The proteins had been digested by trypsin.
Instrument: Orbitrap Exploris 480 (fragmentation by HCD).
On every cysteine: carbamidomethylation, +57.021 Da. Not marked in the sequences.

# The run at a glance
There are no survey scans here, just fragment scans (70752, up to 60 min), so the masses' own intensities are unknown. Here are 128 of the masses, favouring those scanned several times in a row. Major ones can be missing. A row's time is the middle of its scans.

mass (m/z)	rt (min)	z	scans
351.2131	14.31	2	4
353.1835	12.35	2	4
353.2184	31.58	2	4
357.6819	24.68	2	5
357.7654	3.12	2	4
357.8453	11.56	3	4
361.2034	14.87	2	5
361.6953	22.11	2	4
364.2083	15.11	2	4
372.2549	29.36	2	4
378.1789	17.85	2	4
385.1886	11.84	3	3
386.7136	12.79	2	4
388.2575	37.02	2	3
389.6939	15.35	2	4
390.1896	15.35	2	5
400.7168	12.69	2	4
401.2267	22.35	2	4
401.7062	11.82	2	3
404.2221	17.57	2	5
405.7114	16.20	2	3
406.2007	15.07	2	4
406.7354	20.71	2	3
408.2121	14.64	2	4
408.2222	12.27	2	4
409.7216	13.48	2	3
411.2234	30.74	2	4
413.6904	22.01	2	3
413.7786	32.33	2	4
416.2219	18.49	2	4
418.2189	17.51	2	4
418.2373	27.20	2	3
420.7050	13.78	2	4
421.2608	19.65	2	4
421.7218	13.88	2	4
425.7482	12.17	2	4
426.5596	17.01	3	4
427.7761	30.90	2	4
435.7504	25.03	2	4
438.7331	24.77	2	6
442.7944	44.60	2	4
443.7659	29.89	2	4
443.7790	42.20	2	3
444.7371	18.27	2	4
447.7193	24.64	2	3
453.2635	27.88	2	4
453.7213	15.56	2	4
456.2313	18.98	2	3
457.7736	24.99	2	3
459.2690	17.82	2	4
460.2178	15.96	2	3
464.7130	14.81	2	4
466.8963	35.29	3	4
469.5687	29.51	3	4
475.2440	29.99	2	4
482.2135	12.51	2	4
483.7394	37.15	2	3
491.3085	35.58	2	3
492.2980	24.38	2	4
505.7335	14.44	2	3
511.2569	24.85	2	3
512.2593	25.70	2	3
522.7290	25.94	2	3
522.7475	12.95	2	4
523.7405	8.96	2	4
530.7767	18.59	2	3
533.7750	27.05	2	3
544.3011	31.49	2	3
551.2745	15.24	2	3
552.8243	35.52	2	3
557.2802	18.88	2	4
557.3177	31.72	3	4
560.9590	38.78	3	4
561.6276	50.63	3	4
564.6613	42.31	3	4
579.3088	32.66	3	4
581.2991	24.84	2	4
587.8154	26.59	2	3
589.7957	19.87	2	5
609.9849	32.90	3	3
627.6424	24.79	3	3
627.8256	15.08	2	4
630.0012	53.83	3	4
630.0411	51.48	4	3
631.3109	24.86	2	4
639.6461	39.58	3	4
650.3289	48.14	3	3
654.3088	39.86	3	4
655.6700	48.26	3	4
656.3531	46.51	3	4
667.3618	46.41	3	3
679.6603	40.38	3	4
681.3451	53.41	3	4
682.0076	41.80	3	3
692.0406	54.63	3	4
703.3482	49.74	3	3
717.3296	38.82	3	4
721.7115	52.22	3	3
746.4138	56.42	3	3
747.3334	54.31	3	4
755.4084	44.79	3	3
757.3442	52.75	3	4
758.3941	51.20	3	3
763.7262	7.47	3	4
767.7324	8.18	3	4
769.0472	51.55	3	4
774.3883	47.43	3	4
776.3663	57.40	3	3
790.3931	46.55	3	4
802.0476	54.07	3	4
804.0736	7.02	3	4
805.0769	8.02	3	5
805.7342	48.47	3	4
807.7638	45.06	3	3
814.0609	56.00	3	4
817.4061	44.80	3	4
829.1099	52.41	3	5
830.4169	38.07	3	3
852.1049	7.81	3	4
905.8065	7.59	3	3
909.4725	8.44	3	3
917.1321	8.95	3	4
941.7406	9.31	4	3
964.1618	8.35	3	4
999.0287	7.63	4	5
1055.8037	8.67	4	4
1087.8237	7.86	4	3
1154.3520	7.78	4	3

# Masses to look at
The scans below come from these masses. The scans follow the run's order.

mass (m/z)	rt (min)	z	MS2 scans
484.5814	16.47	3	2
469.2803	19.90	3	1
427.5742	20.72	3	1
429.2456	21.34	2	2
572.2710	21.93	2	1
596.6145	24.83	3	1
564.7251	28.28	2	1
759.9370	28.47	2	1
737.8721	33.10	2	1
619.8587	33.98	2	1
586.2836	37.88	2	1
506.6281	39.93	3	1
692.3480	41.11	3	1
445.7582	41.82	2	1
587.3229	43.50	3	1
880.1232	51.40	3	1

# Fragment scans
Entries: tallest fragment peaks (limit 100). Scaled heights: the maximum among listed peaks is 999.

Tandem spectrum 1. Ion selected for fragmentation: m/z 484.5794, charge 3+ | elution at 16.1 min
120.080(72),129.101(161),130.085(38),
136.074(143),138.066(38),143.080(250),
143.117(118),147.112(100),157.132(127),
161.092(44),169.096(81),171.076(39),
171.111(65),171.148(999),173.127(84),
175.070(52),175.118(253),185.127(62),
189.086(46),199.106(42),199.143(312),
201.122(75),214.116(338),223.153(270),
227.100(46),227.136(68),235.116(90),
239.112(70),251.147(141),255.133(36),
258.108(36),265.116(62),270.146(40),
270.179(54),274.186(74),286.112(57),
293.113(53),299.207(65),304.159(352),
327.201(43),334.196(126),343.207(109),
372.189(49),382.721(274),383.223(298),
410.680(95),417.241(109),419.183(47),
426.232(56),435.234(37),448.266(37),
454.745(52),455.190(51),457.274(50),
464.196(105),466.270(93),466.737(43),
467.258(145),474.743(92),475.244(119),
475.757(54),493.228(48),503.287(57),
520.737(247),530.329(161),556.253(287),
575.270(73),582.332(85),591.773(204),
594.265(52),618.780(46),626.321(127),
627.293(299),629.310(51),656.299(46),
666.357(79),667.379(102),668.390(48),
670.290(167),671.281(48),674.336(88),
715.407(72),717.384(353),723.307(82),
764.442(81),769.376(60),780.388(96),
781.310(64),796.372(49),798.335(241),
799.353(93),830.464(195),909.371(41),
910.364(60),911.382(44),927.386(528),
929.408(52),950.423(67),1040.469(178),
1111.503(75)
Interpretation: VVAAAIEQNHDER, probability 99%
Fragment annotation: 171.148 [a_2], 175.118 [y_1], 199.143 [b_2], 214.116 [int AAA], 270.179 [b_3], 304.159 [y_2], 327.201 [int AAAI], 419.183 [y_3], 455.190 [y_7-H2O++], 464.196 [y_7++], 520.737 [y_8++], 591.773 [y_10++], 618.780 [y_11-NH3++], 627.293 [y_11++], 670.290 [y_5], 781.310 [y_6-NH3], 909.371 [y_7-H2O], 910.364 [y_7-NH3], 927.386 [y_7], 1040.469 [y_8], 1111.503 [y_9]

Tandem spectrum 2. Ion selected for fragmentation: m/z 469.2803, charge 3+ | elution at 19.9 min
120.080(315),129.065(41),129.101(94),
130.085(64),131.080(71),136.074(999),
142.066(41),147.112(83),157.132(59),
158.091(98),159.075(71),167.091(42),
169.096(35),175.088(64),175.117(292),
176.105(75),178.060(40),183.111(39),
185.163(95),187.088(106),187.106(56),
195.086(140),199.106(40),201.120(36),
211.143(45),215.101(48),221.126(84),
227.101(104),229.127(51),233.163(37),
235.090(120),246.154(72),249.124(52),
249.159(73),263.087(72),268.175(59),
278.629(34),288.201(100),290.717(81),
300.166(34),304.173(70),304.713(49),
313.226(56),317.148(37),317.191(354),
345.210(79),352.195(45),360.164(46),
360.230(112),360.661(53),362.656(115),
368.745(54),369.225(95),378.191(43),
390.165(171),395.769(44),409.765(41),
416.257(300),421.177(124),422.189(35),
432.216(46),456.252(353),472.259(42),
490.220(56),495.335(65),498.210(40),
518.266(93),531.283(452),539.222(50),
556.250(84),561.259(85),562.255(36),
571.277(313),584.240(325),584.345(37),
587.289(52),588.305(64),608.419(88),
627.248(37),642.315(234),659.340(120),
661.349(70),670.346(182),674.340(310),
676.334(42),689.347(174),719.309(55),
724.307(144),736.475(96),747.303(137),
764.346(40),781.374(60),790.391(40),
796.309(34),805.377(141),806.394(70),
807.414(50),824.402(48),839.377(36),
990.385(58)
Interpretation: KRPLLQVDSPPR, probability 99%
Fragment annotation: 158.091 [y_1-NH3], 175.117 [y_1], 268.175 [b_2-NH3], 304.713 [b_5++], 352.195 [y_3-NH3], 360.230 [b_6-NH3++], 368.745 [b_6++], 369.225 [y_3], 409.765 [b_7-NH3++], 456.252 [y_4], 495.335 [b_4], 571.277 [y_5], 608.419 [b_5], 670.346 [y_6], 736.475 [b_6], 781.374 [y_7-NH3]

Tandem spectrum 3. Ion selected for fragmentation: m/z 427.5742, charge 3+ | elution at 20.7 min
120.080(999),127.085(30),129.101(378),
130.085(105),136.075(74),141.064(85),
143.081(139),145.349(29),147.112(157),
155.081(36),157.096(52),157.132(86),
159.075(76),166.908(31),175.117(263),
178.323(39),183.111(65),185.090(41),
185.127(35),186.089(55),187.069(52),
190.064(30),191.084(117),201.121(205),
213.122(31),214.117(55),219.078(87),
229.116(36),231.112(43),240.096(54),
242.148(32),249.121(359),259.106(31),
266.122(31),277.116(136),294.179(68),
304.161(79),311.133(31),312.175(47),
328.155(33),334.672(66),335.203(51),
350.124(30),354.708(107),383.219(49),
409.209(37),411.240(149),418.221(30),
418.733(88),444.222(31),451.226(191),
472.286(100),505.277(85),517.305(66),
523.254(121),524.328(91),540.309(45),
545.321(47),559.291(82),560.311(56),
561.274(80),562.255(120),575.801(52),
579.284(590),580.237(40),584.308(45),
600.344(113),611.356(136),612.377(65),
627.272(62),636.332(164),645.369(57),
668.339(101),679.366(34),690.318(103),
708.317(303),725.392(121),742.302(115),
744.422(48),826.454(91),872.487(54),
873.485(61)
Interpretation: LSAHQVQQTLR, probability 90%
Fragment annotation: 175.117 [y_1], 183.111 [b_2-H2O], 201.121 [b_2], 409.209 [b_4], 505.277 [y_8++], 517.305 [y_4], 575.801 [y_10-NH3++], 584.308 [y_10++], 636.332 [b_6], 645.369 [y_5], 744.422 [y_6], 872.487 [y_7]

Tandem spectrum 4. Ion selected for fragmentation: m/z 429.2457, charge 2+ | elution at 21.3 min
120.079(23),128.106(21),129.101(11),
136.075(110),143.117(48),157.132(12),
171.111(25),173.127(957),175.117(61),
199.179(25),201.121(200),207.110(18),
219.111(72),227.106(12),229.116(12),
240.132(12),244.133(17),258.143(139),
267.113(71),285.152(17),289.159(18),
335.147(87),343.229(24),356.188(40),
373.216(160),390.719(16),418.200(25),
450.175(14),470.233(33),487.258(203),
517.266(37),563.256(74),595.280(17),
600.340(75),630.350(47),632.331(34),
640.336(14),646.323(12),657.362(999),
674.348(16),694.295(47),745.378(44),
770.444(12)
Interpretation: SLGLNPTR, probability 99%
Fragment annotation: 143.117 [int LG-CO], 171.111 [int LG], 173.127 [a_2], 175.117 [y_1], 201.121 [b_2], 240.132 [b_3-H2O], 244.133 [y_4++], 258.143 [b_3], 285.152 [int GLN], 356.188 [y_3-NH3], 373.216 [y_3], 470.233 [y_4-NH3], 487.258 [y_4], 600.340 [y_5], 640.336 [y_6-NH3], 657.362 [y_6], 770.444 [y_7]

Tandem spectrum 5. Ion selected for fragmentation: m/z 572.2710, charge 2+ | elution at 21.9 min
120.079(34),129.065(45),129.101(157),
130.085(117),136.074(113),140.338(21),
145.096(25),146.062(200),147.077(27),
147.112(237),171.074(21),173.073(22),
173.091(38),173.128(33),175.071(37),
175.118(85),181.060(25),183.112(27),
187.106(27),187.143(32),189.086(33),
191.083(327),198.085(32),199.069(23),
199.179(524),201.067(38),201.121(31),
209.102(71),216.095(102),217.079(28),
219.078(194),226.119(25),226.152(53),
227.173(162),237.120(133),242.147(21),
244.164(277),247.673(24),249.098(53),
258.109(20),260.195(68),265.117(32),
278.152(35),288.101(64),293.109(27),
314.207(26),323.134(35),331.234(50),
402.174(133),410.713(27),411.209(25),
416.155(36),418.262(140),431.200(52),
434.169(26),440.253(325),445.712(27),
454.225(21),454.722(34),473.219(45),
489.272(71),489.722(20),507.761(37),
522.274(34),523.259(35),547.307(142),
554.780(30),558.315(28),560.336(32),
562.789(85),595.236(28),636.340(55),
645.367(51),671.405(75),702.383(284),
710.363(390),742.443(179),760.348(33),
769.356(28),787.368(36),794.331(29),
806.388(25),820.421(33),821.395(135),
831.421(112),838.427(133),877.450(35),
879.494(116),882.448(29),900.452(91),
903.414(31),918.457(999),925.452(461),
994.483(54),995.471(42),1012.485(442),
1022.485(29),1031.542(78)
Interpretation: MSSQYESALK, probability 99%
Fragment annotation: 129.101 [y_1-H2O], 130.085 [y_1-NH3], 136.074 [imm. Y], 147.112 [y_1], 191.083 [a_2], 201.067 [b_2-H2O], 219.078 [b_2], 260.195 [y_2], 288.101 [b_3-H2O], 314.207 [y_3-NH3], 331.234 [y_3], 410.713 [y_7-H2O++], 411.209 [y_7-NH3++], 416.155 [b_4-H2O], 418.262 [y_4], 434.169 [b_4], 454.225 [y_8-H2O++], 454.722 [y_8-NH3++], 547.307 [y_5], 710.363 [y_6], 820.421 [y_7-H2O], 821.395 [y_7-NH3], 838.427 [y_7], 925.452 [y_8], 994.483 [y_9-H2O], 995.471 [y_9-NH3], 1012.485 [y_9]

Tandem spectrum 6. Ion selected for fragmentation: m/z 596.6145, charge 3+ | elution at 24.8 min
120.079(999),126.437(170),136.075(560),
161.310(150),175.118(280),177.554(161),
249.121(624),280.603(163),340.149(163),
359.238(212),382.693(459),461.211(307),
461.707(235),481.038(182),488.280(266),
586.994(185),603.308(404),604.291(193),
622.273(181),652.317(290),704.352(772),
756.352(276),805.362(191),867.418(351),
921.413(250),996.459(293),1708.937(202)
Interpretation: FEAHHGIEYTDEALR, probability 99%
Fragment annotation: 120.079 [imm. F], 136.075 [imm. Y], 175.118 [y_1], 249.121 [a_2], 340.149 [b_6++], 359.238 [y_3], 461.211 [b_8++], 488.280 [y_4], 603.308 [y_5], 622.273 [b_5], 652.317 [y_11++], 704.352 [y_6], 867.418 [y_7], 921.413 [b_8], 996.459 [y_8]

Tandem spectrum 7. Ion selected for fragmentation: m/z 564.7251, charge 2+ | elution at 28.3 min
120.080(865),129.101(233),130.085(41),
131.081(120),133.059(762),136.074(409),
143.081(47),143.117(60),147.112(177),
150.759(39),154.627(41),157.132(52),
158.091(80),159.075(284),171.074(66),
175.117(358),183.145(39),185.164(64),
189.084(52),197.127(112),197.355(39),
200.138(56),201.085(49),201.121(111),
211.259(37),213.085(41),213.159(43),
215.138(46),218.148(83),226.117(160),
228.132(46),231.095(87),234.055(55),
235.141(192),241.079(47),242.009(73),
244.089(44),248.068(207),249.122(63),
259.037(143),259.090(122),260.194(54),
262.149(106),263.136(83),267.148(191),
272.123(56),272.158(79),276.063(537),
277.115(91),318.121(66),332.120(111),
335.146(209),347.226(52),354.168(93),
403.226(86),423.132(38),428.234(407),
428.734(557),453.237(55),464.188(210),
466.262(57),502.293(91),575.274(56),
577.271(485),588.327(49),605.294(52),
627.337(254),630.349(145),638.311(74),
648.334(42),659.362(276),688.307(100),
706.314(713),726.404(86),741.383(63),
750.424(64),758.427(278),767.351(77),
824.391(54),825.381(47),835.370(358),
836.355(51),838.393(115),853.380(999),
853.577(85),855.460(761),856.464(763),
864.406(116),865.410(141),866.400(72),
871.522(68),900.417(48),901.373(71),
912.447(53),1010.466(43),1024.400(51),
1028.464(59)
Interpretation: DCFELECR, probability 99%
Fragment annotation: 120.080 [imm. F], 158.091 [y_1-NH3], 175.117 [y_1], 248.068 [a_2], 276.063 [b_2], 318.121 [y_2-NH3], 335.146 [y_2], 423.132 [b_3], 464.188 [y_3], 577.271 [y_4], 688.307 [y_5-H2O], 706.314 [y_5], 835.370 [y_6-H2O], 836.355 [y_6-NH3], 853.380 [y_6]

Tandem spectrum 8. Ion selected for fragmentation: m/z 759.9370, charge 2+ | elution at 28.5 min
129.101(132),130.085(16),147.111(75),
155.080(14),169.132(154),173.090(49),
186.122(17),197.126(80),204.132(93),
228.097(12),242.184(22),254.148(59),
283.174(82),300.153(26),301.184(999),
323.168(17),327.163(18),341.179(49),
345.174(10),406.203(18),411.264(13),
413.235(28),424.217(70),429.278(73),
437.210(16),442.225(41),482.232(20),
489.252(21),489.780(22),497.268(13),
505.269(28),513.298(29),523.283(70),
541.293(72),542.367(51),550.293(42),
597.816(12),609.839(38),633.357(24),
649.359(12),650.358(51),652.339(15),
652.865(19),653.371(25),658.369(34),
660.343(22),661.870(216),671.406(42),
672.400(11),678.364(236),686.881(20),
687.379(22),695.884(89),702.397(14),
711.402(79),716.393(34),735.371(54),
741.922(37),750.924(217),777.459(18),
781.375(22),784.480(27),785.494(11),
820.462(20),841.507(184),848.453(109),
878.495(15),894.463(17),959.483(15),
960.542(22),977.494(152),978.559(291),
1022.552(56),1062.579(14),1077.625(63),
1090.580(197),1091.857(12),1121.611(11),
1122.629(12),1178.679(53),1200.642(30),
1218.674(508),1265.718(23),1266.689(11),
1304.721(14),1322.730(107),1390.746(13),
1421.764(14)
Interpretation: PVGSTVHGIELKPGK, probability 99%
Fragment annotation: 129.101 [y_1-H2O], 130.085 [y_1-NH3], 147.111 [y_1], 155.080 [int PG], 169.132 [a_2], 186.122 [y_2-H2O], 197.126 [b_2], 204.132 [y_2], 242.184 [int LK], 254.148 [b_3], 283.174 [y_3-H2O], 300.153 [int GIE], 301.184 [y_3], 323.168 [b_4-H2O], 341.179 [b_4], 345.174 [int VGST], 413.235 [int GIEL], 424.217 [b_5-H2O], 429.278 [y_4], 437.210 [int HGIE], 442.225 [b_5], 489.252 [b_10++], 489.780 [y_9++], 513.298 [a_6], 523.283 [b_6-H2O], 541.293 [b_6], 609.839 [b_12++], 633.357 [y_12++], 649.359 [b_13-H2O++], 652.865 [y_13-H2O++], 653.371 [y_13-H2O++ isotope], 658.369 [b_13++], 660.343 [b_7-H2O], 661.870 [y_13++], 671.406 [y_6], 686.881 [b_14++], 687.379 [b_14++ isotope], 702.397 [y_14-H2O++], 711.402 [y_14++], 735.371 [b_8], 750.924 [prec-H2O++], 784.480 [y_7], 820.462 [a_9], 841.507 [y_8], 848.453 [b_9], 959.483 [b_10-H2O], 977.494 [b_10], 978.559 [y_9], 1062.579 [a_11], 1077.625 [y_10], 1090.580 [b_11], 1178.679 [y_11], 1218.674 [b_12], 1265.718 [y_12], 1304.721 [y_13-H2O], 1322.730 [y_13]

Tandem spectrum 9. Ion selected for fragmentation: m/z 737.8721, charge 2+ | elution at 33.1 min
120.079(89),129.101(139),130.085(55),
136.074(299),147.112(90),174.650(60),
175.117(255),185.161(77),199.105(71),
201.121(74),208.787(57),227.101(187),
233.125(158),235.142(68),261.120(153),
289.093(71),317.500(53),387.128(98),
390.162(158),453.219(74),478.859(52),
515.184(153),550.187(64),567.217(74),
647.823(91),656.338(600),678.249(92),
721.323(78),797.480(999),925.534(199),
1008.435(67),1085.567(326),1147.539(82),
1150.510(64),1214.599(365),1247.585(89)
Interpretation: YPECQPALVIER, probability 99%
Fragment annotation: 136.074 [imm. Y], 175.117 [y_1], 199.105 [int PE-CO], 227.101 [int PE], 233.125 [a_2], 261.120 [b_2], 289.093 [int CQ], 387.128 [int PEC], 390.162 [b_3], 515.184 [int PECQ], 550.187 [b_4], 647.823 [y_11-NH3++], 656.338 [y_11++], 678.249 [b_5], 797.480 [y_7], 925.534 [y_8], 1085.567 [y_9], 1214.599 [y_10]

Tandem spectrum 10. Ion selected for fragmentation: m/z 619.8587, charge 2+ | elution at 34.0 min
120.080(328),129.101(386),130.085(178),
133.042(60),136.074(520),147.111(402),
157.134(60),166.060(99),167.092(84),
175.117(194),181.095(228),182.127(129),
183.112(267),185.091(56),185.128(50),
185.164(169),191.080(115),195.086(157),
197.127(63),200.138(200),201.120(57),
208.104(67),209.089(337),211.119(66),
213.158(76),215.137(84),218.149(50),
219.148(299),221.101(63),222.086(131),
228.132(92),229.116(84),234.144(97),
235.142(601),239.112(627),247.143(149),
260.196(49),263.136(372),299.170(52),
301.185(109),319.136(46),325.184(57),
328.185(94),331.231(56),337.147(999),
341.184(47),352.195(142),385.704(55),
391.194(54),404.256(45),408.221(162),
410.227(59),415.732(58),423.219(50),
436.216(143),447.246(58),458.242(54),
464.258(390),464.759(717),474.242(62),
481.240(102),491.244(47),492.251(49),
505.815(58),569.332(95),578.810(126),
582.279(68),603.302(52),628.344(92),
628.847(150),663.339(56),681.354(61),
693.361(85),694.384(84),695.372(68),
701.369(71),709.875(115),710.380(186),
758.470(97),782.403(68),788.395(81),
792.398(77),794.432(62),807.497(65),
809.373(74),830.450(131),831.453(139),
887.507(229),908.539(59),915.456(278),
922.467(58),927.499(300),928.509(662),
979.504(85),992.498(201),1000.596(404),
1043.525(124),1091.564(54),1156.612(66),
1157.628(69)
Interpretation: THIETVINALK, probability 99%
Fragment annotation: 129.101 [y_1-H2O], 130.085 [y_1-NH3], 147.111 [y_1], 211.119 [a_2], 221.101 [b_2-H2O], 239.112 [b_2], 260.196 [y_2], 331.231 [y_3], 341.184 [b_6++], 352.195 [b_3], 481.240 [b_4], 569.332 [y_10++], 582.279 [b_5], 663.339 [b_6-H2O], 681.354 [b_6], 758.470 [y_7], 794.432 [b_7], 887.507 [y_8], 979.504 [b_9], 1000.596 [y_9]

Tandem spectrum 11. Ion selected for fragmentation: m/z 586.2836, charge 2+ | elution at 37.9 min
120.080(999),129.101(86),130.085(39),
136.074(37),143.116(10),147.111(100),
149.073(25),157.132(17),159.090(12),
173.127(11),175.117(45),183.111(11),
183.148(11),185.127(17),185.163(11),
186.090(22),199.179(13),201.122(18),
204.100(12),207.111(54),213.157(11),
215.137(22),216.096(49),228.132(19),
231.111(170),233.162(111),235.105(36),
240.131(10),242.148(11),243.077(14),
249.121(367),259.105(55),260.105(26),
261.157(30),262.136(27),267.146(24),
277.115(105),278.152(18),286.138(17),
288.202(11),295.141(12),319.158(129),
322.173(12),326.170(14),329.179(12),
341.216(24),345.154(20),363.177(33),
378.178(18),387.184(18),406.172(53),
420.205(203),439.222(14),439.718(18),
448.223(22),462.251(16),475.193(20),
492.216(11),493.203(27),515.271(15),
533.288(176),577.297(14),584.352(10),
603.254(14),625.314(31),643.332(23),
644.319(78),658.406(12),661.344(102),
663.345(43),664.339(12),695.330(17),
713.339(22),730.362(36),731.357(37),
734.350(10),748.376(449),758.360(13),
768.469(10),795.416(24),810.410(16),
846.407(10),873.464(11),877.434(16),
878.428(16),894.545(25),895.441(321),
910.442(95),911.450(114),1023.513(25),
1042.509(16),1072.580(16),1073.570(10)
Interpretation: EFFSQLTGDK, probability 99%
Fragment annotation: 120.080 [imm. F], 129.101 [y_1-H2O], 130.085 [y_1-NH3], 147.111 [y_1], 207.111 [int FS-CO], 215.137 [int LT], 216.096 [int SQ], 235.105 [int FS], 242.148 [int QL], 249.121 [a_2], 259.105 [b_2-H2O], 262.136 [y_2], 267.146 [y_5++], 277.115 [b_2], 295.141 [int FF], 319.158 [y_3], 322.173 [y_6-H2O++], 329.179 [int SQL], 387.184 [int LTGD], 406.172 [b_3-H2O], 420.205 [y_4], 439.222 [y_8-H2O++], 448.223 [y_8++], 493.203 [b_4-H2O], 515.271 [y_5-H2O], 533.288 [y_5], 643.332 [y_6-H2O], 644.319 [y_6-NH3], 661.344 [y_6], 730.362 [y_7-H2O], 734.350 [b_6-H2O], 748.376 [y_7], 877.434 [y_8-H2O], 895.441 [y_8], 1042.509 [y_9]

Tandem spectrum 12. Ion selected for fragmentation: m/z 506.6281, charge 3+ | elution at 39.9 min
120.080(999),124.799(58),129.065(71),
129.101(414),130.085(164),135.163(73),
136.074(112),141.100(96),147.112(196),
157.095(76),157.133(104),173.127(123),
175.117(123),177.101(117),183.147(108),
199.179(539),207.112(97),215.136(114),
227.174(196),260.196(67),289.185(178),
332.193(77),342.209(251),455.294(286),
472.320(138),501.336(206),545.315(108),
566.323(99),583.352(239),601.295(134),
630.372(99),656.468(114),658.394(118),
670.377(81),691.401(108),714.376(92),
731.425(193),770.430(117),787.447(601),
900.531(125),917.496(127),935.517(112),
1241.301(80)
Interpretation: KGGVLQFGTELVAAK, probability 99%
Fragment annotation: 120.080 [imm. F], 129.101 [y_1-H2O], 130.085 [y_1-NH3], 147.112 [y_1], 157.095 [int GV], 289.185 [y_3], 342.209 [b_4], 455.294 [b_5], 501.336 [y_5], 566.323 [b_6-NH3], 583.352 [b_6], 630.372 [y_6], 731.425 [y_7], 770.430 [y_8-H2O], 787.447 [b_8], 917.496 [y_9-H2O], 935.517 [y_9]

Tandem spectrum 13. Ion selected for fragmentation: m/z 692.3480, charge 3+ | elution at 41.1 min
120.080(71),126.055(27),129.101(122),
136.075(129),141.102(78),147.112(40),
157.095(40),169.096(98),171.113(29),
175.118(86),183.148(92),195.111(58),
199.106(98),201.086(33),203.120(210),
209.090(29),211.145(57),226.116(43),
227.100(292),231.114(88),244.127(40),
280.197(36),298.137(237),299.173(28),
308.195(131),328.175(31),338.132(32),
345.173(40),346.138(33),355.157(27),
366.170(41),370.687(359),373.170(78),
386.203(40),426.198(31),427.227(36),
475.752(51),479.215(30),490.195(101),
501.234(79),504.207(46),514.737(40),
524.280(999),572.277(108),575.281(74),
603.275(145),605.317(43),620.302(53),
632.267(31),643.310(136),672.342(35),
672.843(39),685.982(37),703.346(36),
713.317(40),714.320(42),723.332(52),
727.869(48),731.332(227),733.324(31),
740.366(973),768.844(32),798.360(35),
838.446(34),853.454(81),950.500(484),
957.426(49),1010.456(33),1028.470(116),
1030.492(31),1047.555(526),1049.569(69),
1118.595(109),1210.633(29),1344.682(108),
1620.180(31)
Interpretation: MVDSGIQPEAPPLPAAYYR, probability 99%
Fragment annotation: 136.075 [imm. Y], 141.102 [int AP-CO], 169.096 [int AP], 171.113 [int GI], 175.118 [y_1], 195.111 [int PP], 199.106 [int PE-CO], 201.086 [int EA], 203.120 [a_2], 209.090 [int PE-H2O], 226.116 [int QP], 227.100 [int PE], 231.114 [b_2], 298.137 [int PEA], 308.195 [int PPL], 346.138 [b_3], 355.157 [int QPE], 370.687 [y_6++], 373.170 [int DSGI], 386.203 [int SGIQ], 427.227 [y_7++], 475.752 [y_8++], 490.195 [b_5], 501.234 [y_3], 524.280 [y_9++], 572.277 [y_4], 575.281 [a_6], 603.275 [b_6], 643.310 [y_5], 672.843 [y_12++], 713.317 [b_7-H2O], 723.332 [y_6-NH3], 727.869 [y_13-H2O++], 731.332 [b_7], 740.366 [y_6], 853.454 [y_7], 950.500 [y_8], 957.426 [b_9], 1010.456 [b_10-H2O], 1028.470 [b_10], 1047.555 [y_9], 1118.595 [y_10], 1344.682 [y_12]

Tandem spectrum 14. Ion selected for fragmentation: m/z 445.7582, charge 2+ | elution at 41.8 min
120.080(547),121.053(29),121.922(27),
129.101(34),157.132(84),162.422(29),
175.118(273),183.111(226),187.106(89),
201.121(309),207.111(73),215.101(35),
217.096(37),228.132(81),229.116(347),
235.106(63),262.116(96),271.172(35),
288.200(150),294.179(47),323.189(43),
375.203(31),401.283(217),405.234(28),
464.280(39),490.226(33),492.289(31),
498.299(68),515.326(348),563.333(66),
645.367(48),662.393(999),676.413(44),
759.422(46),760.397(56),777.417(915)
Interpretation: LDFNLIR, probability 95%
Fragment annotation: 120.080 [imm. F], 175.118 [y_1], 201.121 [a_2], 228.132 [int NL], 229.116 [b_2], 262.116 [int FN], 271.172 [y_2-NH3], 288.200 [y_2], 323.189 [y_5-NH3++], 401.283 [y_3], 490.226 [b_4], 498.299 [y_4-NH3], 515.326 [y_4], 645.367 [y_5-NH3], 662.393 [y_5], 760.397 [y_6-NH3], 777.417 [y_6]

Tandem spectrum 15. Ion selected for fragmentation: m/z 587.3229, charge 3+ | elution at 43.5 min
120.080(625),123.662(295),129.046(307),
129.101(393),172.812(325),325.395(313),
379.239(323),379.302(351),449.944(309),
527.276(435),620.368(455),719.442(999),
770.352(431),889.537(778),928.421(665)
Interpretation: RPLCQDTGIVNVFLK, probability 90%
Fragment annotation: 120.080 [imm. F], 129.101 [y_1-H2O], 527.276 [b_4], 620.368 [y_5], 719.442 [y_6], 770.352 [b_6], 889.537 [y_8], 928.421 [b_8]

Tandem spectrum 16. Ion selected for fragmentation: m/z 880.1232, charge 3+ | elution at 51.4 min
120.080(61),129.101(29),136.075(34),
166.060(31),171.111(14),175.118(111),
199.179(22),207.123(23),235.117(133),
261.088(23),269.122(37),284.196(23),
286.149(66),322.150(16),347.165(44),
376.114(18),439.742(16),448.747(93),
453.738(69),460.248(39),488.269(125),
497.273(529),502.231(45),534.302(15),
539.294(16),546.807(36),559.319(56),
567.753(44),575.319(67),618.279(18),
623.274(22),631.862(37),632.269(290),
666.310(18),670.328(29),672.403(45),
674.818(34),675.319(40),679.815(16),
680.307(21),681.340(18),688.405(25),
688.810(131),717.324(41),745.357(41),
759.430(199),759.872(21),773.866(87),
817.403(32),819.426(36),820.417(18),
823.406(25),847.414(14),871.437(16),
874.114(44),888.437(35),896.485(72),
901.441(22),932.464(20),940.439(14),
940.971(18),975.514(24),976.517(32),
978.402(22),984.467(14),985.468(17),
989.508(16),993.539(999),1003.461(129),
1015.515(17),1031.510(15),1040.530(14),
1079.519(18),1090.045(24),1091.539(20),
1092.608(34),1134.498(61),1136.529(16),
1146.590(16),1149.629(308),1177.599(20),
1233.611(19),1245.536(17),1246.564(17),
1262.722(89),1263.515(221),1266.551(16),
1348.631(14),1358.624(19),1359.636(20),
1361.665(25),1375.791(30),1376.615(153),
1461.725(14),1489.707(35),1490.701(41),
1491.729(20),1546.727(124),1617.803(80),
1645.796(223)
Interpretation: ERPGVMFADMELIGVPHSIVIGDR, probability 98%
Fragment annotation: 120.080 [imm. F], 171.111 [int IG], 175.118 [y_1], 207.123 [int PH-CO], 235.117 [int PH], 261.088 [int ME], 269.122 [b_2-NH3], 284.196 [int LIG], 286.149 [b_2], 322.150 [int PHS], 347.165 [y_3], 376.114 [int DME], 439.742 [y_8-H2O++], 448.747 [y_8++], 460.248 [y_4], 488.269 [y_9-H2O++], 497.273 [y_9++], 502.231 [b_9++], 534.302 [int PHSIV], 539.294 [b_5], 546.807 [y_10++], 559.319 [y_5], 567.753 [b_10++], 575.319 [y_11++], 623.274 [b_11-H2O++], 631.862 [y_12++], 632.269 [b_11++], 670.328 [b_6], 672.403 [y_6], 679.815 [b_12-H2O++], 680.307 [b_12-NH3++], 688.405 [y_13++], 688.810 [b_12++], 745.357 [b_13++], 759.430 [y_7], 773.866 [b_14++], 817.403 [b_7], 823.406 [b_15++], 874.114 [prec-H2O+++], 888.437 [b_8], 896.485 [y_8], 976.517 [y_9-NH3], 993.539 [y_9], 1003.461 [b_9], 1031.510 [b_19-H2O++], 1090.045 [b_20++], 1091.539 [y_20-NH3++], 1092.608 [y_10], 1134.498 [b_10], 1146.590 [b_21++], 1149.629 [y_11], 1245.536 [b_11-H2O], 1262.722 [y_12], 1348.631 [a_12], 1358.624 [b_12-H2O], 1359.636 [b_12-H2O isotope], 1375.791 [y_13], 1376.615 [b_12], 1489.707 [b_13], 1490.701 [b_13 isotope], 1546.727 [b_14], 1617.803 [a_15], 1645.796 [b_15]

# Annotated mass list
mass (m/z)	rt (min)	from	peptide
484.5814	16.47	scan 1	VVAAAIEQNHDER
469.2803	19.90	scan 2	KRPLLQVDSPPR
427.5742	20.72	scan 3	LSAHQVQQTLR
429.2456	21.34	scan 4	SLGLNPTR
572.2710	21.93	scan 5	MSSQYESALK
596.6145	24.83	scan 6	FEAHHGIEYTDEALR
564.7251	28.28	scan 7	DCFELECR
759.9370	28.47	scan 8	PVGSTVHGIELKPGK
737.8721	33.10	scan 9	YPECQPALVIER
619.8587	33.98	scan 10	THIETVINALK
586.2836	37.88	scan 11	EFFSQLTGDK
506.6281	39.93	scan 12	KGGVLQFGTELVAAK
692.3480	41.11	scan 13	MVDSGIQPEAPPLPAAYYR
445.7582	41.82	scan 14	LDFNLIR
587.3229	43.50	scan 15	RPLCQDTGIVNVFLK
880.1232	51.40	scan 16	ERPGVMFADMELIGVPHSIVIGDR